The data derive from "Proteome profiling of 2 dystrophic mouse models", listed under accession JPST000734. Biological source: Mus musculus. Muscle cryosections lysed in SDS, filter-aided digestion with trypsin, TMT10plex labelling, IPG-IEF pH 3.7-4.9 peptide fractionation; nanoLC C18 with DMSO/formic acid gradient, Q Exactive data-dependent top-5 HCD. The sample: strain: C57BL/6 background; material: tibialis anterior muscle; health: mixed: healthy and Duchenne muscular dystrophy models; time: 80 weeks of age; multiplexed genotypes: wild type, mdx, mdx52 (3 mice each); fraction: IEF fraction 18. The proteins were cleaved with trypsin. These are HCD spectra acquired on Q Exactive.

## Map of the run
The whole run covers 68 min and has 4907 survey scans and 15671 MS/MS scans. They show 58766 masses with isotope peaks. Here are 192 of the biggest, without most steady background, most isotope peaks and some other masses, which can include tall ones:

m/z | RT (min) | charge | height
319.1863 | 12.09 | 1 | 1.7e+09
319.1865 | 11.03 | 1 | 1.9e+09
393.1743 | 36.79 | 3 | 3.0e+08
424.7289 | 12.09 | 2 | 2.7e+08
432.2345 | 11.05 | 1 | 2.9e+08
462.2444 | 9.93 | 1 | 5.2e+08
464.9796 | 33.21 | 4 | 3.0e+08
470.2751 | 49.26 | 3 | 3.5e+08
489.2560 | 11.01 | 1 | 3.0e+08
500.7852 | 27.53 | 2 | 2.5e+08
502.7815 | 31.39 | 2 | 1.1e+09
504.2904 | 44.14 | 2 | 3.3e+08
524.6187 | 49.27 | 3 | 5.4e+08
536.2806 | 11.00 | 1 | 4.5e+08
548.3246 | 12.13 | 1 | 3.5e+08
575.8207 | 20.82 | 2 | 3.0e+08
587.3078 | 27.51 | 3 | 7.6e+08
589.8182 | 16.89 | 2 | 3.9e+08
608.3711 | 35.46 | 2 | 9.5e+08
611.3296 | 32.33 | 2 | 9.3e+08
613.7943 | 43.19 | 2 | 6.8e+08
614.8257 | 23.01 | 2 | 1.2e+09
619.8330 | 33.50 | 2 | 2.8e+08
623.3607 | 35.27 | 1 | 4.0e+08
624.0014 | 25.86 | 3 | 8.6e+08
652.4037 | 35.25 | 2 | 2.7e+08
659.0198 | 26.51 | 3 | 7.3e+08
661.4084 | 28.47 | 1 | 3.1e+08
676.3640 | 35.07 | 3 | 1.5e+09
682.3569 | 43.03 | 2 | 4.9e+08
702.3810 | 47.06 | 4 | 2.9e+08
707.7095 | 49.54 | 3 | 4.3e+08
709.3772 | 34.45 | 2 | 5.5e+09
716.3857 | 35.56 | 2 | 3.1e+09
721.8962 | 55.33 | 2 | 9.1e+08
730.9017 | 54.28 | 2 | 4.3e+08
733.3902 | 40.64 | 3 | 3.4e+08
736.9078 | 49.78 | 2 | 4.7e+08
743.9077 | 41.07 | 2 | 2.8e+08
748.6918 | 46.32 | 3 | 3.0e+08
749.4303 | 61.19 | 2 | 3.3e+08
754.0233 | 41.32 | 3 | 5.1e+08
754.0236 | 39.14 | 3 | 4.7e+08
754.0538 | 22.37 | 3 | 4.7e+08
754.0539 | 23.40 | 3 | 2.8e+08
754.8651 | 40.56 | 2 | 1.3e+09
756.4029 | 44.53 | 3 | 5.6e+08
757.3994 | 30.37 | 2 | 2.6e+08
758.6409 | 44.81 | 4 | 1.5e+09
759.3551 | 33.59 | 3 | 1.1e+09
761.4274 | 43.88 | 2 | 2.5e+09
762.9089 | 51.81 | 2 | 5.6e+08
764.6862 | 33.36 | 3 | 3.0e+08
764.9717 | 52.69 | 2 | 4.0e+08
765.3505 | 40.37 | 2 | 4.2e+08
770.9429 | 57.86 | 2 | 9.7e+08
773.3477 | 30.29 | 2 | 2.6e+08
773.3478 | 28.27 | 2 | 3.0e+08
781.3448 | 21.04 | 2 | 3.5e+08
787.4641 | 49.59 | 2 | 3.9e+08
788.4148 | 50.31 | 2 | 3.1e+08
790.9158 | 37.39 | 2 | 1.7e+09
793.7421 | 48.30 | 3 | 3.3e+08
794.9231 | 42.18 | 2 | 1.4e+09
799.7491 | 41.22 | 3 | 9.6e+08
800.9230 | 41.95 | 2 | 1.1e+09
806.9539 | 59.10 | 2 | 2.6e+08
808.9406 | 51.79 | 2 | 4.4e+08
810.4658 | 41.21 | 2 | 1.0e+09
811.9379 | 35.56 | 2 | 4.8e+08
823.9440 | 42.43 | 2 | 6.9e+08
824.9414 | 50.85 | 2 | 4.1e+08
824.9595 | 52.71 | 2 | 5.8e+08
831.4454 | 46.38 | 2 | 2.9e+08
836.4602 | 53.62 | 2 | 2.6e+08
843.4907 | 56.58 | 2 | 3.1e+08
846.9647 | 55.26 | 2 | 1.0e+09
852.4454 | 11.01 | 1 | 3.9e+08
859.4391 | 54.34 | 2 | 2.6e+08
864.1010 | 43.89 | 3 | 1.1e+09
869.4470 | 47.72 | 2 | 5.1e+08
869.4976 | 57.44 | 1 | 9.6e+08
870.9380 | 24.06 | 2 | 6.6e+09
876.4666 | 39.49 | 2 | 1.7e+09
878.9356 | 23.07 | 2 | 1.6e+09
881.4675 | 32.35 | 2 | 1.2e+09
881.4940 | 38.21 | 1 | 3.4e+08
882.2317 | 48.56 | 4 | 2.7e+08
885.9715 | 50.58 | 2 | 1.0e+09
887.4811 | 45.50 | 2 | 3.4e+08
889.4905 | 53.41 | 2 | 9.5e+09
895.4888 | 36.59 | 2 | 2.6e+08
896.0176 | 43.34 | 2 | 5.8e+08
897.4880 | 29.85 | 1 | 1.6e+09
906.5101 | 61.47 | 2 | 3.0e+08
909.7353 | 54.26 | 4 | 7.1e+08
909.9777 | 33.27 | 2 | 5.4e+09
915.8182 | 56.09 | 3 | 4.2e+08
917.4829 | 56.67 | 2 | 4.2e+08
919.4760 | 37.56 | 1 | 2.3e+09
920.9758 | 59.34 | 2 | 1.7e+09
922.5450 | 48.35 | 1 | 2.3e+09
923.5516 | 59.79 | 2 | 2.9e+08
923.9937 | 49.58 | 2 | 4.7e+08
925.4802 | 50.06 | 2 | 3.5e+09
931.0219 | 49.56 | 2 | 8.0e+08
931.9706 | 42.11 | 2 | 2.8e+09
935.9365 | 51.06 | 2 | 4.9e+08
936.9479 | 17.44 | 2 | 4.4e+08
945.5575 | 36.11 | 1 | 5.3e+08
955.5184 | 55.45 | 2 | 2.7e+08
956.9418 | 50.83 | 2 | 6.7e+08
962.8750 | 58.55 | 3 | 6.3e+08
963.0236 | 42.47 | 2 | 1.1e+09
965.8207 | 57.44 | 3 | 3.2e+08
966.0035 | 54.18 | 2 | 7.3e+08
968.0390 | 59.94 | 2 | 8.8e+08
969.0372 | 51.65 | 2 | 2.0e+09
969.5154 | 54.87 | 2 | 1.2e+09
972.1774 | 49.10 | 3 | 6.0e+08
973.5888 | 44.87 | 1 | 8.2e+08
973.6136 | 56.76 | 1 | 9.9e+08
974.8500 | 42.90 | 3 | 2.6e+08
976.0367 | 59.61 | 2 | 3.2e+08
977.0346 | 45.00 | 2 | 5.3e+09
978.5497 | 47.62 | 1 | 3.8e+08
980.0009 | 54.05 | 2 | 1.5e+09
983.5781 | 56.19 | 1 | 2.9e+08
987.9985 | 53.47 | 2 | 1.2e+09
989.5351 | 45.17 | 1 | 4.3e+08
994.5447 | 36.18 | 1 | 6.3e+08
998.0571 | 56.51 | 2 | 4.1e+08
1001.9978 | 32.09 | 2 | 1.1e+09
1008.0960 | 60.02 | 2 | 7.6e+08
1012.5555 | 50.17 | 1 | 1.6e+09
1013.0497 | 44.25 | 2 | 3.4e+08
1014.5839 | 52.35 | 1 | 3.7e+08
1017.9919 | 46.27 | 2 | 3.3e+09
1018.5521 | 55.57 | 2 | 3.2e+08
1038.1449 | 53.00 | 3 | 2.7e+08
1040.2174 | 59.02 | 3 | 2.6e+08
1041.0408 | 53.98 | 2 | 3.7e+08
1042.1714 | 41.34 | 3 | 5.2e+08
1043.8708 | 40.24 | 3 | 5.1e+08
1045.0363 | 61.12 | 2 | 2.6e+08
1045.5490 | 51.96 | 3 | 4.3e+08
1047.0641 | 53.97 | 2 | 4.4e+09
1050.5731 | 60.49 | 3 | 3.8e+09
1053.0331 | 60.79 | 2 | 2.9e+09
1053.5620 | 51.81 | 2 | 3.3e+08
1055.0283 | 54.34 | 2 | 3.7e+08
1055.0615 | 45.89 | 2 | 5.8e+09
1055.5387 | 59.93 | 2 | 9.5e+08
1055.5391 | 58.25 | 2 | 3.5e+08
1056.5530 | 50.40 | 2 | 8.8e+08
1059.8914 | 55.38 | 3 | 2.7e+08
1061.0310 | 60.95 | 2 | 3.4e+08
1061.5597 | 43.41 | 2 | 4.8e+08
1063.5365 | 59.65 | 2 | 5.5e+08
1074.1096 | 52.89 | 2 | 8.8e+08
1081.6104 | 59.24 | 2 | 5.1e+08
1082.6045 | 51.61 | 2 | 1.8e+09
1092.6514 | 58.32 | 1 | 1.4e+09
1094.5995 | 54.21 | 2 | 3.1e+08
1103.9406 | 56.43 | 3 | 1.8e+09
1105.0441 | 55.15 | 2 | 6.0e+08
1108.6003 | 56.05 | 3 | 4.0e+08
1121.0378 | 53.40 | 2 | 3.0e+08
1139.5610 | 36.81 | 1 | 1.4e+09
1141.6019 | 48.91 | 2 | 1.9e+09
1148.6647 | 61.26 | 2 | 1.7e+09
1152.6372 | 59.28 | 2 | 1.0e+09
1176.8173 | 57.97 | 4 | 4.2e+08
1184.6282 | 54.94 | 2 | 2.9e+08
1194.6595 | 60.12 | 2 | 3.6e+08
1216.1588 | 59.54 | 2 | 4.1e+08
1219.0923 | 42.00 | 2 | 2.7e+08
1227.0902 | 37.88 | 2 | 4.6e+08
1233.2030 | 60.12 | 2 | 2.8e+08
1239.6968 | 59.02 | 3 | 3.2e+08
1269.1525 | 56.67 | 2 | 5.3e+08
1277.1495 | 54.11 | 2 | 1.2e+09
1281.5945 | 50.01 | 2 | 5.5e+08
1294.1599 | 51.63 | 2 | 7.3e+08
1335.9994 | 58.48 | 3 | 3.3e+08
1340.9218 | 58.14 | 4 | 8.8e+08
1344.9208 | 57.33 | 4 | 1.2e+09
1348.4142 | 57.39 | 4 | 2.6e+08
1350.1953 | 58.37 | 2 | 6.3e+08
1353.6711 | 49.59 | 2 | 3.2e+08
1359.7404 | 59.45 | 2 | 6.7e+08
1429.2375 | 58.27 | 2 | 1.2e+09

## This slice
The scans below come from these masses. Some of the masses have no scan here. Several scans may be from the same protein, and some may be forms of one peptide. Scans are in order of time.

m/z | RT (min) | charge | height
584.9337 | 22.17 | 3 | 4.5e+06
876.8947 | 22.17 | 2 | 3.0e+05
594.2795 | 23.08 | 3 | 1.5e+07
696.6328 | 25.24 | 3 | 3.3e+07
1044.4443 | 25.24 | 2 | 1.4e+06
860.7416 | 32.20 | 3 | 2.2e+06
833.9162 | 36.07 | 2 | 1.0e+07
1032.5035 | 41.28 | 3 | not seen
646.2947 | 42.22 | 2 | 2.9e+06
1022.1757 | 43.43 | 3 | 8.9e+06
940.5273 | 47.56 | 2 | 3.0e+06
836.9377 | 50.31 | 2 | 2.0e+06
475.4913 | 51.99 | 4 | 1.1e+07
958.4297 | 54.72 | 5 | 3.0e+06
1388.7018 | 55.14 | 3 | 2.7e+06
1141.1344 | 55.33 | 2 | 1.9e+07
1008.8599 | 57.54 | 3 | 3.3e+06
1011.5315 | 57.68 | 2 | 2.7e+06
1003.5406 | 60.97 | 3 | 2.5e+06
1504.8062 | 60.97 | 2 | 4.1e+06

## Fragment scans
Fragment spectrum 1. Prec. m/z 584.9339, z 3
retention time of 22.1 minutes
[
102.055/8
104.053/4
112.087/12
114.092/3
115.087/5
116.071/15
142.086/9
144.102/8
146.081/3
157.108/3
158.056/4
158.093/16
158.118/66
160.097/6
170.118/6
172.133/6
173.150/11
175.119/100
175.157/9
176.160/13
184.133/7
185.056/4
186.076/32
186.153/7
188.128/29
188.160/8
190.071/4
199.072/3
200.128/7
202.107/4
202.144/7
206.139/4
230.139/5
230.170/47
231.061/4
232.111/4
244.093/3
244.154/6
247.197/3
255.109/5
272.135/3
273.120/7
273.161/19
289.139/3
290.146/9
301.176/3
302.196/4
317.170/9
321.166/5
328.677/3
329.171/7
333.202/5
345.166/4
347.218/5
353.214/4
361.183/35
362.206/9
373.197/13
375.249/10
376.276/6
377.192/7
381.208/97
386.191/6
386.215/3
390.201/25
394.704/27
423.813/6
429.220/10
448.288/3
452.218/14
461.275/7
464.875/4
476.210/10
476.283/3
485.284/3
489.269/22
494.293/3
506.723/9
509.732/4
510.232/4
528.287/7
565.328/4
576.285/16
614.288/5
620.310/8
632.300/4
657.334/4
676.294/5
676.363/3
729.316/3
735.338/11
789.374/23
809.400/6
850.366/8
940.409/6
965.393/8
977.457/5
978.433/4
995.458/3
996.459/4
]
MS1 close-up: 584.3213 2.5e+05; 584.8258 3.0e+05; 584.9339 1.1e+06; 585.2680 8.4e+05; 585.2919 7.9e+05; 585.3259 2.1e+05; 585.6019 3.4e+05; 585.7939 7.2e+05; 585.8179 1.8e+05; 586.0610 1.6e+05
Top candidate: [+229.1629]-C[+57.0215]VMDDDNEVRDR
Confidence in the match: confident
Source protein: Coatomer subunit gamma-1 (Copg1, Q9QZE5)
Peak annotations:
175.12	y1
290.15	y2
273.16	y4^2
394.70	y6^2
452.22	y7^2
509.73	y8^2
390.20	b1
489.27	b2
620.31	b3
735.34	b4
850.37	b5
965.39	b6
157.11	y1-H2O
158.09	y1-NH3
272.14	y2-H2O
273.12	y2-NH3
429.22	y3-NH3
528.29	y4-NH3
657.33	y5-NH3
328.68	y5-H2O^2
329.17	y5-NH3^2
386.19	y6-NH3^2
362.21	a1
461.28	a2
102.06	Imm-E
104.05	Imm-M
112.09	Imm-R-NH3
230.17	cleaved tag
510.23	y8^2 isotope

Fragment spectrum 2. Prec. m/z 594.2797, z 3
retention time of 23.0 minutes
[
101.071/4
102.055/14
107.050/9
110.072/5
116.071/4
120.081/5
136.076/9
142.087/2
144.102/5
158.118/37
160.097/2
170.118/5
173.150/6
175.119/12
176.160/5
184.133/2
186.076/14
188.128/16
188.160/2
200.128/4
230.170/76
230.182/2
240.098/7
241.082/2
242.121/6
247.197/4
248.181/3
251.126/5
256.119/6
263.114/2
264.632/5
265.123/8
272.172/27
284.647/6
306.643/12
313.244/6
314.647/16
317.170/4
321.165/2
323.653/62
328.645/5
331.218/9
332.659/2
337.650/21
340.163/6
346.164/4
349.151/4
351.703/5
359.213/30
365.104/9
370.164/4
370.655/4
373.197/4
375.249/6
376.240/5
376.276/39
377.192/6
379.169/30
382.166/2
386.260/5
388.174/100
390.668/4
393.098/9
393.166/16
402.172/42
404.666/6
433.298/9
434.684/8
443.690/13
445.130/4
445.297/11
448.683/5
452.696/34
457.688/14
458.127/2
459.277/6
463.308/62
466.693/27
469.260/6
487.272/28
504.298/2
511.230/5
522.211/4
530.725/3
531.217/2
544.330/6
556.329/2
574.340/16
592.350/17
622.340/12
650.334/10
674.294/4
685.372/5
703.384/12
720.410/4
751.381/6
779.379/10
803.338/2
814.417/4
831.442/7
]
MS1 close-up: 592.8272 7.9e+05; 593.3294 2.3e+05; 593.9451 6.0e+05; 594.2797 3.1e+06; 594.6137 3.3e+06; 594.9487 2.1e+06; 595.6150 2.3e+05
Top candidate: [+229.1629]-EQYEEEQESK[+229.1629] + an aluminium ion in place of three protons (+23.958 Da) (site open)
Confidence in the match: fairly confident
Source protein: Myosin-2 (Myh2, G3UW82)
Peak annotations:
376.28	y1
463.31	y2
592.35	y3
720.41	y4
511.23	b2
674.29	b3
803.34	b4
445.30	y2-H2O
574.34	y3-H2O
703.38	y4-NH3
351.70	y4-H2O^2
831.44	y5-H2O
101.07	Imm-Q
102.06	Imm-E
136.08	Imm-Y
230.17	cleaved tag

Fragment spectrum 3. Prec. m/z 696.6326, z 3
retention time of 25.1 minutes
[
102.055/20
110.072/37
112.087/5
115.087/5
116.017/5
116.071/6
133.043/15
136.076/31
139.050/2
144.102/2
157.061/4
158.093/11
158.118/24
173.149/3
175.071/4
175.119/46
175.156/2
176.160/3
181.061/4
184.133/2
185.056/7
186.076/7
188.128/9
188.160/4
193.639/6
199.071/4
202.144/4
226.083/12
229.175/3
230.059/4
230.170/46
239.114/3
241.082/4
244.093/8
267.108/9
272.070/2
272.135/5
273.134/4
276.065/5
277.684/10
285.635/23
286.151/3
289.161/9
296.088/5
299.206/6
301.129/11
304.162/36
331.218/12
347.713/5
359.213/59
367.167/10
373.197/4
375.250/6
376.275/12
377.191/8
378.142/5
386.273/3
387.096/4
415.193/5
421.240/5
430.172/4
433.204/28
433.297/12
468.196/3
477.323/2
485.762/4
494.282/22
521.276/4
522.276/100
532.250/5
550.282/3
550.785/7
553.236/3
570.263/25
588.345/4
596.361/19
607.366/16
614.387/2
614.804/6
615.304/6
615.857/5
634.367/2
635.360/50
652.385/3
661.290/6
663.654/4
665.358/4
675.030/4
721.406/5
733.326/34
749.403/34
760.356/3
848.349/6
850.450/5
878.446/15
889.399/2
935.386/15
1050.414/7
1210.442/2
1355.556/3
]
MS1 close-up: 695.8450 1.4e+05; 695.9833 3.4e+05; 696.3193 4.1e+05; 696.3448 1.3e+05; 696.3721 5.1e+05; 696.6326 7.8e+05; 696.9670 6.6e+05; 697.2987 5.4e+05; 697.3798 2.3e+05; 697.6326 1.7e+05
Top candidate: [+229.1629]-EYINEC[+57.0215]DSDYHEER
Confidence in the match: confident
Source protein: Ubiquitin carboxyl-terminal hydrolase 9X (Usp9x, P70398)
Peak annotations:
175.12	y1
304.16	y2
433.20	y3
570.26	y4
285.64	y4^2
733.33	y5
367.17	y5^2
848.35	y6
935.39	y7
468.20	y7^2
1050.41	y8
1210.44	y9
359.21	b1
522.28	b2
635.36	b3
749.40	b4
878.45	b5
1355.56	b9
158.09	y1-NH3
286.15	y2-H2O
415.19	y3-H2O
553.24	y4-NH3
331.22	a1
494.28	a2
607.37	a3
721.41	a4
850.45	a5
226.08	internal NE-H2O
239.11	internal HE-CO
244.09	internal NE
267.11	internal HE
273.13	internal YH-CO
276.07	internal C[+57.0215]D
301.13	internal YH
430.17	internal YHE
102.06	Imm-E
110.07	Imm-H
112.09	Imm-R-NH3
133.04	Imm-C(cam)
136.08	Imm-Y
230.17	cleaved tag

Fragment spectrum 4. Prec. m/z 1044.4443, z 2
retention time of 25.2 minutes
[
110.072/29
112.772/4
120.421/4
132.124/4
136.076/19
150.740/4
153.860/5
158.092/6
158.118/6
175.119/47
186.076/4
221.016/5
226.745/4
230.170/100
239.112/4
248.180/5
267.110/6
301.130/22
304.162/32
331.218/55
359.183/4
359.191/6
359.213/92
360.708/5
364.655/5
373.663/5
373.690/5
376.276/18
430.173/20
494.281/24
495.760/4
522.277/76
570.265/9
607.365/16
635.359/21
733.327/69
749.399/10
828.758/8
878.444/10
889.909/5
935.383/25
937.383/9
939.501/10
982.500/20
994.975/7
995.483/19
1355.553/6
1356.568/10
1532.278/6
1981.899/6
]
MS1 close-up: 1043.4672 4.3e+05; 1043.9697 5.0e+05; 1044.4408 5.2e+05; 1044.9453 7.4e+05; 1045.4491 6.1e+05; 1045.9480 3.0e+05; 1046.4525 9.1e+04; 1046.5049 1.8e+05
The same neutral mass as scan 3, at another charge and at about the same time. The peaks in common include that scan's b4, b5, b9, y1, y2, y4, y5 and y7.
Top candidate: [+229.1629]-EYINEC[+57.0215]DSDYHEER
Confidence in the match: confident
Source protein: Ubiquitin carboxyl-terminal hydrolase 9X (Usp9x, P70398)
Peak annotations:
175.12	y1
304.16	y2
570.27	y4
733.33	y5
935.38	y7
359.21	b1
522.28	b2
635.36	b3
749.40	b4
878.44	b5
1355.55	b9
158.09	y1-NH3
331.22	a1
494.28	a2
607.37	a3
239.11	internal HE-CO
267.11	internal HE
301.13	internal YH
430.17	internal YHE
110.07	Imm-H
136.08	Imm-Y
230.17	cleaved tag
1356.57	b9 isotope

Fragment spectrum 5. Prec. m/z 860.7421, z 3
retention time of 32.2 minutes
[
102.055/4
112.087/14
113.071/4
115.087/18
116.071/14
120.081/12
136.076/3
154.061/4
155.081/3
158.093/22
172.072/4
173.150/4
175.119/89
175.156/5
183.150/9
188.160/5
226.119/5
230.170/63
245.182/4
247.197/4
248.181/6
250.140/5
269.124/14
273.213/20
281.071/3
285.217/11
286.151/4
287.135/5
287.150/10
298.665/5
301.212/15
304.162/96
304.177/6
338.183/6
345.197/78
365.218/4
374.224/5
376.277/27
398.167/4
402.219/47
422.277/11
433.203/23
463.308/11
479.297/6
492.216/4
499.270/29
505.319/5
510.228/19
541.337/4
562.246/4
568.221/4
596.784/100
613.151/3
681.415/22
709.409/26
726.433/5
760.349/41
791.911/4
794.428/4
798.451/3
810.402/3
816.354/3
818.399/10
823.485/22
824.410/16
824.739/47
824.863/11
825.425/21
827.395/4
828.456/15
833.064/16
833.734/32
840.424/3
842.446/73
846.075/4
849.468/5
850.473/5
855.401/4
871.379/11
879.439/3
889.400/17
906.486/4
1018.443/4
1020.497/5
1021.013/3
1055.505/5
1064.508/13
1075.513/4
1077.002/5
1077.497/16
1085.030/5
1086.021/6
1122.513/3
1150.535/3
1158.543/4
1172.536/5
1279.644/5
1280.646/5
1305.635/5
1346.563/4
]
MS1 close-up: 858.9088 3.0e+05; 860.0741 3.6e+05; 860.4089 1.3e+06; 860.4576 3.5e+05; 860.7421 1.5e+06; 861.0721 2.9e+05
Top candidate: [+229.1629]-DGPPLRGSN[+0.9840]M[+15.9949]DFREPTEEER selected as M+2
Confidence in the match: leaning
Could also be: [+229.1629]-DGPPLRGSNM[+15.9949]DFREPTEEER selected as M+3 (doubtful)
A deamidated peptide is hard to tell from a heavier isotope of the unmodified one.
Source protein: Eukaryotic translation initiation factor 4H (Eif4h, Q9WUK2)
Peak annotations for the leading candidate:
175.12	y1
304.16	y2
433.20	y3
562.25	y4
760.35	y6
596.78	y9^2
345.20	b1
402.22	b2
499.27	b3
709.41	b5
158.09	y1-NH3
286.15	y2-H2O
287.14	y2-NH3
871.38	y7-H2O
1064.51	b17-H2O^2
374.22	a2
681.42	a5
155.08	internal GP
304.18	internal FR
365.22	internal GPPL
102.06	Imm-E
112.09	Imm-R-NH3
120.08	Imm-F
230.17	cleaved tag

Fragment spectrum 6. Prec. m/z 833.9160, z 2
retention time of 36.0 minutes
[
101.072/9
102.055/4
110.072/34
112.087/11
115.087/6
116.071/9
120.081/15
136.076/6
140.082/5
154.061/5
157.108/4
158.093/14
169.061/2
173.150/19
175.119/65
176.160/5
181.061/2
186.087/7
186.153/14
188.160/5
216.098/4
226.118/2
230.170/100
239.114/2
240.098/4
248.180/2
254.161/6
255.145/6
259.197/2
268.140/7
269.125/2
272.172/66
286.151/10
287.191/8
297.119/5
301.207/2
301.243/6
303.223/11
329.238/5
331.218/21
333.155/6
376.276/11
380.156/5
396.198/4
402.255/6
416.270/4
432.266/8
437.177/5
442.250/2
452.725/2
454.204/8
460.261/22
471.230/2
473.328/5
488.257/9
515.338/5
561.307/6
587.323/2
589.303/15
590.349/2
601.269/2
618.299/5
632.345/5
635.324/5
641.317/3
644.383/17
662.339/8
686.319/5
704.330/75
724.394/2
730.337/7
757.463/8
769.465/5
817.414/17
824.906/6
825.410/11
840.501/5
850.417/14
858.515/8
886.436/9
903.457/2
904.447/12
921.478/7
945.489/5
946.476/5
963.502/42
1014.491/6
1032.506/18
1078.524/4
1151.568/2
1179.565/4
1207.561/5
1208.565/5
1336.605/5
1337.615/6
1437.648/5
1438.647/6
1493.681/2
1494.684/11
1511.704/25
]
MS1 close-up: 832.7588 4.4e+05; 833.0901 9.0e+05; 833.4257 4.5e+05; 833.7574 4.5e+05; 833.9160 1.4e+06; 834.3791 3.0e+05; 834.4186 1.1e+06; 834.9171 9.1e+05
Top candidate: [+229.1629]-TEEDLSQFGQQR
Confidence in the match: confident
Source protein: Svs2 protein (Semg1, Q3B802)
Peak annotations:
175.12	y1
488.26	y4
635.32	y5
850.42	y7
963.50	y8
1078.52	y9
1207.56	y10
1336.61	y11
331.22	b1
460.26	b2
589.30	b3
704.33	b4
817.41	b5
904.45	b6
1032.51	b7
1179.57	b8
157.11	y1-H2O
158.09	y1-NH3
286.15	y2-NH3
471.23	y4-NH3
618.30	y5-NH3
945.49	y8-H2O
946.48	y8-NH3
442.25	b2-H2O
686.32	b4-H2O
886.44	b6-H2O
1014.49	b7-H2O
303.22	a1
432.27	a2
561.31	a3
824.91	prec-H2O^2
825.41	prec-NH3^2
186.09	internal GQ
216.10	internal SQ
333.16	internal QFG
101.07	Imm-Q
102.06	Imm-E
112.09	Imm-R-NH3
120.08	Imm-F
230.17	cleaved tag
1208.57	y10 isotope
1337.62	y11 isotope

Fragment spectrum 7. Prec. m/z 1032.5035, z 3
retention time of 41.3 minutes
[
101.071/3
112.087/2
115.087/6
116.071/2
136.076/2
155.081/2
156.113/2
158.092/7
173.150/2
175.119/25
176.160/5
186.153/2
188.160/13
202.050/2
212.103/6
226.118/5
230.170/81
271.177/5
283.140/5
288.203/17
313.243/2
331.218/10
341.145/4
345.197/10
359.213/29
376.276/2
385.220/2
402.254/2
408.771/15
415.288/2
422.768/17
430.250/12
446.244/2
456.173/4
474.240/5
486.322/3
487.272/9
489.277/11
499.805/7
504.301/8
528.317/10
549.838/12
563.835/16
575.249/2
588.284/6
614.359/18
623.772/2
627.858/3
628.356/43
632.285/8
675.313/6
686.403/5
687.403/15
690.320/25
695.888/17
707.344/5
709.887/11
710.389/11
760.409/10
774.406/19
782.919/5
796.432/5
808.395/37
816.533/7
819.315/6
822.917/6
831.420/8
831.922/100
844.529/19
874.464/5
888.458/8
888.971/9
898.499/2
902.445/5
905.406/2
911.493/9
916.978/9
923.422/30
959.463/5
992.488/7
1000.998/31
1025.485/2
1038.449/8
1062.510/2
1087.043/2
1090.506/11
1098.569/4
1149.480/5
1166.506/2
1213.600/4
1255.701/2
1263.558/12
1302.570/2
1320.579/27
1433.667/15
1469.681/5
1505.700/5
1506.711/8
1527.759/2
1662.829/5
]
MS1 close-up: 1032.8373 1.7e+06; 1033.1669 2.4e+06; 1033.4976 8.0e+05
Top candidate: [+229.1629]-EAGK[+229.1629]PGGAEYEDIGPQDDTW[+31.9898]SNLR
Confidence in the match: fairly confident
Source protein: Immunoglobulin-like and fibronectin type III domain-containing protein 1 (Igfn1, Q3KNY0)
Peak annotations:
175.12	y1
288.20	y2
489.28	y4
707.34	y5
808.40	y6
923.42	y7
1038.45	y8
1166.51	y9
1263.56	y10
632.29	y10^2
1320.58	y11
1433.67	y12
359.21	b1
430.25	b2
487.27	b3
844.53	b4
422.77	b4^2
499.81	b6^2
528.32	b7^2
563.84	b8^2
1255.70	b9
628.36	b9^2
709.89	b10^2
774.41	b11^2
1662.83	b12
831.92	b12^2
888.46	b13^2
916.98	b14^2
1087.04	b17^2
158.09	y1-NH3
271.18	y2-NH3
385.22	y3-NH3
690.32	y5-NH3
905.41	y7-H2O
1149.48	y9-NH3
575.25	y9-NH3^2
623.77	y10-NH3^2
1302.57	y11-H2O
822.92	b12-H2O^2
331.22	a1
816.53	a4
155.08	internal PG
212.10	internal PGG
226.12	internal PQ
283.14	internal GPQ
341.15	internal PQD
415.29	internal GK[+229.1629]
456.17	internal PQDD
486.32	internal AGK[+229.1629]
101.07	Imm-Q
112.09	Imm-R-NH3
136.08	Imm-Y
230.17	cleaved tag
710.39	b10^2 isotope

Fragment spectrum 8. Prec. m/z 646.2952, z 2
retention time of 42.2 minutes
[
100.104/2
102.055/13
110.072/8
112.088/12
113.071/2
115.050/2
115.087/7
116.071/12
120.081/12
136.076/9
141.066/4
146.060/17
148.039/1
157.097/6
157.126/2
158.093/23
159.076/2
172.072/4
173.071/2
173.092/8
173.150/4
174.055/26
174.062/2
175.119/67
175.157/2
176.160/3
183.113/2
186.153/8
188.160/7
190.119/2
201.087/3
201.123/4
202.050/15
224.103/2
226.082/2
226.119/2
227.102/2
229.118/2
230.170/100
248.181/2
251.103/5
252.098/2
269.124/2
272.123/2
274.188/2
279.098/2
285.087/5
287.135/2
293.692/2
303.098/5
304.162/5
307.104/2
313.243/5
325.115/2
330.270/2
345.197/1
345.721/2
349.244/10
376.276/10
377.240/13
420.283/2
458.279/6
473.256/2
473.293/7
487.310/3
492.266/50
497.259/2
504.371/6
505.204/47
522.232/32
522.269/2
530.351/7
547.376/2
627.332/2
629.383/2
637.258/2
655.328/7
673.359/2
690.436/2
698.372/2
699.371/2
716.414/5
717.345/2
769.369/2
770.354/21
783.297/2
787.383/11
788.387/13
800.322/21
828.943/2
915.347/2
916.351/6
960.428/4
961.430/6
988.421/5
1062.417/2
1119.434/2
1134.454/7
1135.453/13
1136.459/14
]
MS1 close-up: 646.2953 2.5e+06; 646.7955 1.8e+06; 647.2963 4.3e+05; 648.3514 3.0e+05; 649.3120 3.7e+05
Top candidate: [+229.1629]-FDYDW[+31.9898]ER
Confidence in the match: fairly confident
Source protein: Ubiquitin carboxyl-terminal hydrolase 9X (Usp9x, P70398) (or a close relative)
Peak annotations:
175.12	y1
304.16	y2
522.23	y3
637.26	y4
800.32	y5
915.35	y6
377.24	b1
492.27	b2
655.33	b3
770.35	b4
988.42	b5
158.09	y1-NH3
287.14	y2-NH3
505.20	y3-NH3
783.30	y5-NH3
349.24	a1
627.33	a3
960.43	a5
251.10	internal DY-CO
279.10	internal DY
102.06	Imm-E
112.09	Imm-R-NH3
120.08	Imm-F
136.08	Imm-Y
230.17	cleaved tag

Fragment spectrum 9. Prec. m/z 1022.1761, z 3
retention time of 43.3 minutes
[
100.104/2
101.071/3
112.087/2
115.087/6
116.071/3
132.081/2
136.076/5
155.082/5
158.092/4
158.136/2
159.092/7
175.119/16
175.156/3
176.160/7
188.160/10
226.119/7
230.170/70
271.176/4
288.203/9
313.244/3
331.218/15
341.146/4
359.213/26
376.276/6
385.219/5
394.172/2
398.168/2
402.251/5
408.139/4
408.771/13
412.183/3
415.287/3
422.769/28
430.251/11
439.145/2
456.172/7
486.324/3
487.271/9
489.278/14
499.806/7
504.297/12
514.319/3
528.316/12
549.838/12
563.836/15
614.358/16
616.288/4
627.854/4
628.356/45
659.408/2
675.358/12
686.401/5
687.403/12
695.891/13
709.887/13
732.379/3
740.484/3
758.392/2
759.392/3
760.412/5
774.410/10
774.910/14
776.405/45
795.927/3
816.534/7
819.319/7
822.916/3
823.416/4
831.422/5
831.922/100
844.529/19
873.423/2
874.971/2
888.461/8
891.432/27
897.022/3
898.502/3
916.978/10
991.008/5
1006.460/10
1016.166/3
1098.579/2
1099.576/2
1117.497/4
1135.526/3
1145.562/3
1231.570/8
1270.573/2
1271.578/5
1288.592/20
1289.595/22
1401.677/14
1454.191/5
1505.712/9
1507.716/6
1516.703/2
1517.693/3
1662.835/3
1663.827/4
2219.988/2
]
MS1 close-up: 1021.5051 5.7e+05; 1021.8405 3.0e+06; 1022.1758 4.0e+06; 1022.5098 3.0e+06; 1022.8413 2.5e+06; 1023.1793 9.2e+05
Top candidate: [+229.1629]-EAGK[+229.1629]PGGAEYEDIGPQDDTWSNLR selected as M+1
Confidence in the match: confident
Source protein: Immunoglobulin-like and fibronectin type III domain-containing protein 1 (Igfn1, Q3KNY0)
Peak annotations:
175.12	y1
288.20	y2
489.28	y4
675.36	y5
776.41	y6
891.43	y7
1006.46	y8
1231.57	y10
616.29	y10^2
1288.59	y11
1401.68	y12
1516.70	y13
2219.99	y20
359.21	b1
430.25	b2
487.27	b3
844.53	b4
422.77	b4^2
499.81	b6^2
528.32	b7^2
563.84	b8^2
628.36	b9^2
709.89	b10^2
774.41	b11^2
1662.84	b12
831.92	b12^2
888.46	b13^2
916.98	b14^2
158.09	y1-NH3
271.18	y2-NH3
385.22	y3-NH3
758.39	y6-H2O
873.42	y7-H2O
1117.50	y9-NH3
1270.57	y11-H2O
822.92	b12-H2O^2
823.42	b12-NH3^2
331.22	a1
816.53	a4
1016.17	prec-NH3^3
155.08	internal PG
226.12	internal PQ
341.15	internal PQD
398.17	internal GPQD
408.14	internal YED
412.18	internal PGGAE
415.29	internal GK[+229.1629]
456.17	internal PQDD
486.32	internal AGK[+229.1629]
101.07	Imm-Q
112.09	Imm-R-NH3
136.08	Imm-Y
159.09	Imm-W
230.17	cleaved tag
759.39	y6-H2O isotope
774.91	b11^2 isotope
1271.58	y11-H2O isotope
1289.60	y11 isotope
1517.69	y13 isotope
1663.83	b12 isotope

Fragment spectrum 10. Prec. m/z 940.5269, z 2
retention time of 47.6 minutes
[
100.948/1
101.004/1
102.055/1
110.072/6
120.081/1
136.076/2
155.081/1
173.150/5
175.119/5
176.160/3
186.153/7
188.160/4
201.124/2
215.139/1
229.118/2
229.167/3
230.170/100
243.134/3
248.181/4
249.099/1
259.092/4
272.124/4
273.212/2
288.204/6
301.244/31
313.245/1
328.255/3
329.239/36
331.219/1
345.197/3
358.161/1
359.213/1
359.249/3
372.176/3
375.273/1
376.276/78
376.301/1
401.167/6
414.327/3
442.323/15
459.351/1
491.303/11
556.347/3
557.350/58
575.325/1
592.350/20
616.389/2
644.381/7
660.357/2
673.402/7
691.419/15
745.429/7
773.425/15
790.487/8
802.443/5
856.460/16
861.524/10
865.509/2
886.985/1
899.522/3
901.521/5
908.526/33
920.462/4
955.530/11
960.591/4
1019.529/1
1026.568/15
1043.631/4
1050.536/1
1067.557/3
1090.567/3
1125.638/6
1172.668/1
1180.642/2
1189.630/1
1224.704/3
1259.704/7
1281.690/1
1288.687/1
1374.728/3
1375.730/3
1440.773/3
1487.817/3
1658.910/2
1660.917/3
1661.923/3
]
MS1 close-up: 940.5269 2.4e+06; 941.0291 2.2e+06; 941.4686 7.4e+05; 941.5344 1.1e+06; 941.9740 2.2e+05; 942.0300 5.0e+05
Top candidate: [+229.1629]-VLDSEM[+15.9949]VAVVTDK[+229.1629]
Confidence in the match: confident
Source protein: Semaphorin-3C (Sema3c, Q62181)
Peak annotations:
376.28	y1
491.30	y2
592.35	y3
691.42	y4
790.49	y5
861.52	y6
960.59	y7
329.24	b1
442.32	b2
557.35	b3
644.38	b4
773.43	b5
920.46	b6
1019.53	b7
1090.57	b8
1189.63	b9
359.25	y1-NH3
575.33	y3-NH3
673.40	y4-H2O
1043.63	y8-CH4SO
1172.67	y9-CH4SO
1259.70	y10-CH4SO
1374.73	y11-CH4SO
1487.82	y12-CH4SO
856.46	b6-CH4SO
955.53	b7-CH4SO
1026.57	b8-CH4SO
1125.64	b9-CH4SO
1224.70	b10-CH4SO
1440.77	b12-CH4SO
301.24	a1
414.33	a2
616.39	a4
745.43	a5
908.53	prec-CH4SO^2
201.12	internal VT
229.12	internal LD
102.06	Imm-E
230.17	cleaved tag
1375.73	y11-CH4SO isotope

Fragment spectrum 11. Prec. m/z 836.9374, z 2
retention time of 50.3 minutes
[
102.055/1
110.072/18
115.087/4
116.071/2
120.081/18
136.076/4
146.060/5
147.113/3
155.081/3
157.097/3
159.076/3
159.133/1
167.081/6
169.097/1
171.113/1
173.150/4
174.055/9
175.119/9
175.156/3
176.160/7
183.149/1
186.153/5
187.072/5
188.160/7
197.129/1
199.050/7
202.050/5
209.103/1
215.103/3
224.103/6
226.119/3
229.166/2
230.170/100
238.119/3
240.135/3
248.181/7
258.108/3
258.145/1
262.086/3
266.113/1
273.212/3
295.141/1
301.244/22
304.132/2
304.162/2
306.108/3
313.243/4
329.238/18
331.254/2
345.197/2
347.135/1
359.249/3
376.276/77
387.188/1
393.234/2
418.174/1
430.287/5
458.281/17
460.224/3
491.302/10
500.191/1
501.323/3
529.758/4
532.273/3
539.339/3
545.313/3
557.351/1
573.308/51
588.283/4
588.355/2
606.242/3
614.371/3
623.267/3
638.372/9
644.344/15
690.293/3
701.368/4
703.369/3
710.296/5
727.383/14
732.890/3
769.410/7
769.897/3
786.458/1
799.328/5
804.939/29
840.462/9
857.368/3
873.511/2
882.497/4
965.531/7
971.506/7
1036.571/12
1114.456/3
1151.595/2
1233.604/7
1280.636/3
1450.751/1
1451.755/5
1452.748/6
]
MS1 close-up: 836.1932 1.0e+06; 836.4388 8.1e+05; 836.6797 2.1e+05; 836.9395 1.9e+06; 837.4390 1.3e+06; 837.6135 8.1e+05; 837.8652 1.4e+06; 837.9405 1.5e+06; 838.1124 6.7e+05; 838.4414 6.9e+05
Top candidate: [+229.1629]-VEDAM[+15.9949]LMFDK[+229.1629]
Confidence in the match: confident
Source protein: RNA-binding protein Musashi homolog 2 (Msi2, Q920Q6)
Peak annotations:
376.28	y1
491.30	y2
638.37	y3
769.41	y4
882.50	y5
329.24	b1
458.28	b2
573.31	b3
644.34	b4
359.25	y1-NH3
965.53	y6-CH4SO
1036.57	y7-CH4SO
1151.60	y8-CH4SO
1280.64	y9-CH4SO
727.38	b5-CH4SO
840.46	b6-CH4SO
971.51	b7-CH4SO
1233.60	b9-CH4SO
301.24	a1
430.29	a2
545.31	a3
804.94	prec-CH4SO^2
102.06	Imm-E
120.08	Imm-F
230.17	cleaved tag

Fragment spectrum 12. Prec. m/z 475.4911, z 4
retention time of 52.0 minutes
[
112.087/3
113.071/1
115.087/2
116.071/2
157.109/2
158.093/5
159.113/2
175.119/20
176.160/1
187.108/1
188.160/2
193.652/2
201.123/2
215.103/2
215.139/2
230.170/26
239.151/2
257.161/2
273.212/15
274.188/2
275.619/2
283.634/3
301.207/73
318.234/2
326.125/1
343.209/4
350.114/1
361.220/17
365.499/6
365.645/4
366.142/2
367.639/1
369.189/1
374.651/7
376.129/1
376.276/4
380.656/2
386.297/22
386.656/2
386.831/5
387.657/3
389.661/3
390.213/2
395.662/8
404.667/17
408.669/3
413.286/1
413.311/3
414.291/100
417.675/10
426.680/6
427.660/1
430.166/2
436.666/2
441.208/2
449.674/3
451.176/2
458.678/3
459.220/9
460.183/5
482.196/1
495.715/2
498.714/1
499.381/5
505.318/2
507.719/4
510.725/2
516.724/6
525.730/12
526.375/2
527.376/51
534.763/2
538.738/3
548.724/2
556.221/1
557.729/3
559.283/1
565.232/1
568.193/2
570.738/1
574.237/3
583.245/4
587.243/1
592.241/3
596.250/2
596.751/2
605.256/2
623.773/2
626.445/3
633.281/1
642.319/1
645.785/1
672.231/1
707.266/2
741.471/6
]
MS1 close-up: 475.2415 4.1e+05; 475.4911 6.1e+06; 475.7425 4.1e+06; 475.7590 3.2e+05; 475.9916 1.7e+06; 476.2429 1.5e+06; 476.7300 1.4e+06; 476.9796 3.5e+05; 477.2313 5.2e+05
Top candidate: [+229.1629]-AILVDLEP[+15.9949]GTMDSVR plus a calcium ion in place of two protons (+37.947 Da), site not determined
Confidence in the match: tentative
Could also be: [+229.1629]-AILVDLEPGTM[+15.9949]DSVR with a calcium ion in place of two protons (+37.947 Da) (unlocalised) (tentative)
The peaks do not settle the modification site.
Source protein: Tubulin beta-5 chain (Tubb5, P99024) (or a close relative)
Peak annotations for the leading candidate:
175.12	y1
274.19	y2
361.22	y3
458.68	y8^2
301.21	b1
414.29	b2
527.38	b3
626.45	b4
741.47	b5
157.11	y1-H2O
158.09	y1-NH3
257.16	y2-NH3
343.21	y3-H2O
449.67	y8-H2O^2
570.74	y10-H2O^2
273.21	a1
386.30	a2
499.38	a3
159.11	internal SV-CO
187.11	internal SV
215.10	internal VD
112.09	Imm-R-NH3
230.17	cleaved tag

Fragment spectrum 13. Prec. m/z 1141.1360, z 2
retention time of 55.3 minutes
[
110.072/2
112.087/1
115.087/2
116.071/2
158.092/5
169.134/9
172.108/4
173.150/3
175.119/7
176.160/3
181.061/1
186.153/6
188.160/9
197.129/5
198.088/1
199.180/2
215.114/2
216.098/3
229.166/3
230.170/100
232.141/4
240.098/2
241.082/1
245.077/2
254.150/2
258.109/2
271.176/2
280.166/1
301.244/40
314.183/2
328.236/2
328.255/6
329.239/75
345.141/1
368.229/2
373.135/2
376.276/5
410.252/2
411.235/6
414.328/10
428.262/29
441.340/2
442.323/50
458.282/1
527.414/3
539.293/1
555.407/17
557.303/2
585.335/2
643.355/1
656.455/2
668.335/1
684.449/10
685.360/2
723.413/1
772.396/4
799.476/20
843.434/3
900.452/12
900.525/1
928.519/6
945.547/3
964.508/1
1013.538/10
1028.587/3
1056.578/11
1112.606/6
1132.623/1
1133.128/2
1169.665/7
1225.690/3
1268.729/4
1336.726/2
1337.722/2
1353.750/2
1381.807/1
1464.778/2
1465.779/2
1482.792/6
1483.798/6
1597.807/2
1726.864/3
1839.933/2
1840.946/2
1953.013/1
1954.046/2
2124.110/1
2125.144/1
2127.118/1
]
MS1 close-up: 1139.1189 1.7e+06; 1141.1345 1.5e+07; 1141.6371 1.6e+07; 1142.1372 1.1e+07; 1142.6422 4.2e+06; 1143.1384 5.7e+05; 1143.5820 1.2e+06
Top candidate: [+229.1629]-VIIEDEQLVLGASQEPVGR
Confidence in the match: confident
Source protein: Twinfilin-2 (Twf2, Q9Z0P5)
Peak annotations:
175.12	y1
232.14	y2
428.26	y4
557.30	y5
685.36	y6
772.40	y7
843.43	y8
900.45	y9
1013.54	y10
1112.61	y11
1225.69	y12
1353.75	y13
1482.79	y14
1597.81	y15
1726.86	y16
1839.93	y17
1953.01	y18
329.24	b1
442.32	b2
555.41	b3
684.45	b4
799.48	b5
928.52	b6
1056.58	b7
1169.67	b8
1268.73	b9
1381.81	b10
158.09	y1-NH3
215.11	y2-NH3
314.18	y3-NH3
410.25	y4-H2O
411.24	y4-NH3
539.29	y5-H2O
668.34	y6-NH3
1336.73	y13-NH3
1464.78	y14-H2O
301.24	a1
414.33	a2
527.41	a3
656.46	a4
900.53	a6
1028.59	a7
1132.62	prec-NH3^2
169.13	internal PV-CO
197.13	internal PV
198.09	internal SQ-H2O
216.10	internal SQ
240.10	internal EQ-H2O
245.08	internal ED
254.15	internal PVG
258.11	internal EQ
345.14	internal SQE
373.14	internal DEQ
112.09	Imm-R-NH3
230.17	cleaved tag
1133.13	prec-NH3^2 isotope
1337.72	y13-NH3 isotope
1465.78	y14-H2O isotope
1483.80	y14 isotope
1840.95	y17 isotope

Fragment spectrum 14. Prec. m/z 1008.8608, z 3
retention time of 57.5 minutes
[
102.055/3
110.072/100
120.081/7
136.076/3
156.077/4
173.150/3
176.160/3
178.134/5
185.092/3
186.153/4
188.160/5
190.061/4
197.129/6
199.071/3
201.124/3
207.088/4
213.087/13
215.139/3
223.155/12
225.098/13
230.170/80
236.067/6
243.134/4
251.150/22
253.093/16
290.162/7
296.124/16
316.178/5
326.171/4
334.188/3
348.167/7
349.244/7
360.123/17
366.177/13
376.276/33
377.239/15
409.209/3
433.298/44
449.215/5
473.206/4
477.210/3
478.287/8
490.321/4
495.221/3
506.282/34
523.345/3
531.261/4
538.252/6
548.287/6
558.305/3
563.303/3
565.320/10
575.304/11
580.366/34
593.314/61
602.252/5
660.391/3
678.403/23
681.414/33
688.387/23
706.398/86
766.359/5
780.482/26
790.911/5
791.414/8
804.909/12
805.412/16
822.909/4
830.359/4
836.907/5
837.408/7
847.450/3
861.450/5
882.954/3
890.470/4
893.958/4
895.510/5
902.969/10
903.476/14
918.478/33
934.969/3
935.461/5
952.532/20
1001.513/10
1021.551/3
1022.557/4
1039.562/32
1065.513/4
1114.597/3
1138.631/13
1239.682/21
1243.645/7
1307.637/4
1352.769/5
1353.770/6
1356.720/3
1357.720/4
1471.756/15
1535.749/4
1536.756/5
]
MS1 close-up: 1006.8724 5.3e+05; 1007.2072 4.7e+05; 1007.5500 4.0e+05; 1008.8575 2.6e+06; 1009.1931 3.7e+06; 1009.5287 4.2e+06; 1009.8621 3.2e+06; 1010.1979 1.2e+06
Top candidate: [+229.1629]-FESIPDM[+15.9949]LELDHLTVSGDVTFGK[+229.1629]
Confidence in the match: confident
Source protein: UTP--glucose-1-phosphate uridylyltransferase (Ugp2, Q91ZJ5)
Peak annotations:
376.28	y1
433.30	y2
580.37	y3
681.41	y4
780.48	y5
895.51	y6
952.53	y7
1039.56	y8
1138.63	y9
1239.68	y10
1352.77	y11
377.24	b1
506.28	b2
593.31	b3
706.40	b4
918.48	b6
1065.51	b7
1307.64	b9
1535.75	b11
836.91	b12^2
1021.55	y8-H2O
575.30	b3-H2O
688.39	b4-H2O
1001.51	b7-CH4SO
1114.60	b8-CH4SO
1243.65	b9-CH4SO
1356.72	b10-CH4SO
1471.76	b11-CH4SO
934.97	b14-H2O^2
349.24	a1
478.29	a2
565.32	a3
678.40	a4
185.09	internal PD-CO
197.13	internal LT-H2O
201.12	internal SI
213.09	internal PD
215.14	internal LT
223.16	internal HL-CO
225.10	internal DH-CO
243.13	internal LE
251.15	internal HL
253.09	internal DH
326.17	internal IPD
360.12	internal PDM[+15.9949]
366.18	internal LDH
473.21	internal IPDM[+15.9949]
495.22	internal ELDH
602.25	internal PDM[+15.9949]LE
102.06	Imm-E
110.07	Imm-H
120.08	Imm-F
230.17	cleaved tag
837.41	b12^2 isotope
1353.77	y11 isotope
1357.72	b10-CH4SO isotope
1536.76	b11 isotope

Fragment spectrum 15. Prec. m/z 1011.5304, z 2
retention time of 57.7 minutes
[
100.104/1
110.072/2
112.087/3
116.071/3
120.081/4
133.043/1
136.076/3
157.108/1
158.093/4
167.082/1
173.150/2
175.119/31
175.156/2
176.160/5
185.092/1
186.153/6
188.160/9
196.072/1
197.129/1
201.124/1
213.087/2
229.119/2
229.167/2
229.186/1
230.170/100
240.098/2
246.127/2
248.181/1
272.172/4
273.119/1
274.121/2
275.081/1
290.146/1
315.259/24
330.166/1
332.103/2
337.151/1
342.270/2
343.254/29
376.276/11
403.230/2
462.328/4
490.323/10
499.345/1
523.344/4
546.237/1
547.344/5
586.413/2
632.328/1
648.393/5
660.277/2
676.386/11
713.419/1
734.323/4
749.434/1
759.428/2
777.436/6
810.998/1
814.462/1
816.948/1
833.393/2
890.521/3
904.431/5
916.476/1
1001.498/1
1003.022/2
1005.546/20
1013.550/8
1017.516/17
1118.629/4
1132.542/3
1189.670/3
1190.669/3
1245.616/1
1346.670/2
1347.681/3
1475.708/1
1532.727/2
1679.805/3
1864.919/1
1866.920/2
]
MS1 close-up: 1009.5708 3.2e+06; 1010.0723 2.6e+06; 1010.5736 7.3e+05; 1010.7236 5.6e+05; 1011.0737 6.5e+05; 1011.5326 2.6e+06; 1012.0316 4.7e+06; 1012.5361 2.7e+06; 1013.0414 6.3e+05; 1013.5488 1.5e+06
Top candidate: [+229.1629]-IFGETIDIAVGNC[+57.0215]LDR
Confidence in the match: confident
Source protein: tRNA N6-adenosine threonylcarbamoyltransferase (Osgep, Q8BWU5)
Peak annotations:
175.12	y1
290.15	y2
403.23	y3
734.32	y6
833.39	y7
904.43	y8
1017.52	y9
1132.54	y10
1245.62	y11
1346.67	y12
1475.71	y13
1532.73	y14
1679.81	y15
343.25	b1
490.32	b2
547.34	b3
676.39	b4
777.44	b5
890.52	b6
1005.55	b7
1118.63	b8
1189.67	b9
157.11	y1-H2O
158.09	y1-NH3
273.12	y2-NH3
546.24	y4-NH3
660.28	y5-NH3
759.43	b5-H2O
315.26	a1
462.33	a2
648.39	a4
1003.02	prec-NH3^2
201.12	internal ID-CO
229.12	internal ID
246.13	internal C[+57.0215]L-CO
274.12	internal C[+57.0215]L
275.08	internal NC[+57.0215]
330.17	internal TID
332.10	internal GNC[+57.0215]
112.09	Imm-R-NH3
120.08	Imm-F
133.04	Imm-C(cam)
230.17	cleaved tag
1190.67	b9 isotope
1347.68	y12 isotope

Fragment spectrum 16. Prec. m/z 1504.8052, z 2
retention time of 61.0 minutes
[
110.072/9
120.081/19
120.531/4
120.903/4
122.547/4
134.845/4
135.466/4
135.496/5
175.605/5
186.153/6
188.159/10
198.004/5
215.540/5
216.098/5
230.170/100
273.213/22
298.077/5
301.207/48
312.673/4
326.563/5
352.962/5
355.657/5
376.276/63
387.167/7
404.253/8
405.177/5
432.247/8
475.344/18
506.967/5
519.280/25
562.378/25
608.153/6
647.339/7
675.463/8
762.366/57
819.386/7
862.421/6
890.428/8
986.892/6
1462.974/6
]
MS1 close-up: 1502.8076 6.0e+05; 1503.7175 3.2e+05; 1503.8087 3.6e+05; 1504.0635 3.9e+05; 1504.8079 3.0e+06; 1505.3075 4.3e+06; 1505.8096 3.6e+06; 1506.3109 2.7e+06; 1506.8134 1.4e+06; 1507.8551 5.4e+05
Top candidate: [+229.1629]-AMSQDGASQFQEVILQELELSVK[+229.1629]
Confidence in the match: confident
Source protein: UTP--glucose-1-phosphate uridylyltransferase (Ugp2, Q91ZJ5)
Peak annotations:
376.28	y1
475.34	y2
562.38	y3
675.46	y4
301.21	b1
432.25	b2
519.28	b3
647.34	b4
762.37	b5
819.39	b6
890.43	b7
273.21	a1
404.25	a2
216.10	internal SQ
387.17	internal FQE-H2O
405.18	internal FQE
120.08	Imm-F
230.17	cleaved tag

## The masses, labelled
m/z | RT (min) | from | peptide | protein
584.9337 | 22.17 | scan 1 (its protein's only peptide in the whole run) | [+229.1629]-C[+57.0215]VMDDDNEVRDR | Copg1 (rests on one peptide)
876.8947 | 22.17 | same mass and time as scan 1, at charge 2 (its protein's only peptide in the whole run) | [+229.1629]-C[+57.0215]VMDDDNEVRDR | Copg1 (rests on one peptide)
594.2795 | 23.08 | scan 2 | [+229.1629]-EQYEEEQESK[+229.1629] + an aluminium ion in place of three protons (+23.958 Da) (site open) | Myh2
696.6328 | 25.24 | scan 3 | [+229.1629]-EYINEC[+57.0215]DSDYHEER | Usp9x
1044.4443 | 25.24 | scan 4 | [+229.1629]-EYINEC[+57.0215]DSDYHEER | Usp9x
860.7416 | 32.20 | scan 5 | [+229.1629]-DGPPLRGSN[+0.9840]M[+15.9949]DFREPTEEER selected as M+2 (uncertain) | Eif4h
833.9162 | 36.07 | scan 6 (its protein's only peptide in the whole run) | [+229.1629]-TEEDLSQFGQQR | Semg1 (rests on one peptide)
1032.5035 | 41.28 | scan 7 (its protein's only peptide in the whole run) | [+229.1629]-EAGK[+229.1629]PGGAEYEDIGPQDDTW[+31.9898]SNLR | Igfn1 (rests on one peptide)
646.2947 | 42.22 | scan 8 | [+229.1629]-FDYDW[+31.9898]ER | Usp9x (or a close relative)
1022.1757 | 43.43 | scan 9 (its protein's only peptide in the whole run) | [+229.1629]-EAGK[+229.1629]PGGAEYEDIGPQDDTWSNLR selected as M+1 | Igfn1 (rests on one peptide)
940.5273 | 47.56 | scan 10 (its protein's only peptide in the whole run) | [+229.1629]-VLDSEM[+15.9949]VAVVTDK[+229.1629] | Sema3c (rests on one peptide)
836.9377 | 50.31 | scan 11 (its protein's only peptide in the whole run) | [+229.1629]-VEDAM[+15.9949]LMFDK[+229.1629] | Msi2 (rests on one peptide)
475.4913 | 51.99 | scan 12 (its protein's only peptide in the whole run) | [+229.1629]-AILVDLEP[+15.9949]GTMDSVR, carrying a calcium ion in place of two protons (+37.947 Da) at an undetermined site (site uncertain) | Tubb5 (or a close relative) (rests on one peptide)
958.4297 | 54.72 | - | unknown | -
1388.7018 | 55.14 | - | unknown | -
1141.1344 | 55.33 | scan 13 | [+229.1629]-VIIEDEQLVLGASQEPVGR | Twf2
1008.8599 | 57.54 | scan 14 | [+229.1629]-FESIPDM[+15.9949]LELDHLTVSGDVTFGK[+229.1629] | Ugp2
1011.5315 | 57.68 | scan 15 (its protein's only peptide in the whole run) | [+229.1629]-IFGETIDIAVGNC[+57.0215]LDR | Osgep (rests on one peptide)
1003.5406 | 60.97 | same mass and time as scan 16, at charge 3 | [+229.1629]-AMSQDGASQFQEVILQELELSVK[+229.1629] | Ugp2
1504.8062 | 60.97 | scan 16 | [+229.1629]-AMSQDGASQFQEVILQELELSVK[+229.1629] | Ugp2

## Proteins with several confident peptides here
- Scans 3, 4 and 8: 2 peptides of Ubiquitin carboxyl-terminal hydrolase 9X (Usp9x, P70398). These scans cover residues 859-872 and 1800-1806 of its 2559 residues. 1 of the peptides could also come from a close relative.
- Scans 14 and 16: 2 peptides of UTP--glucose-1-phosphate uridylyltransferase (Ugp2, Q91ZJ5). These scans cover residues 11-33 and 446-468 of its 508 residues.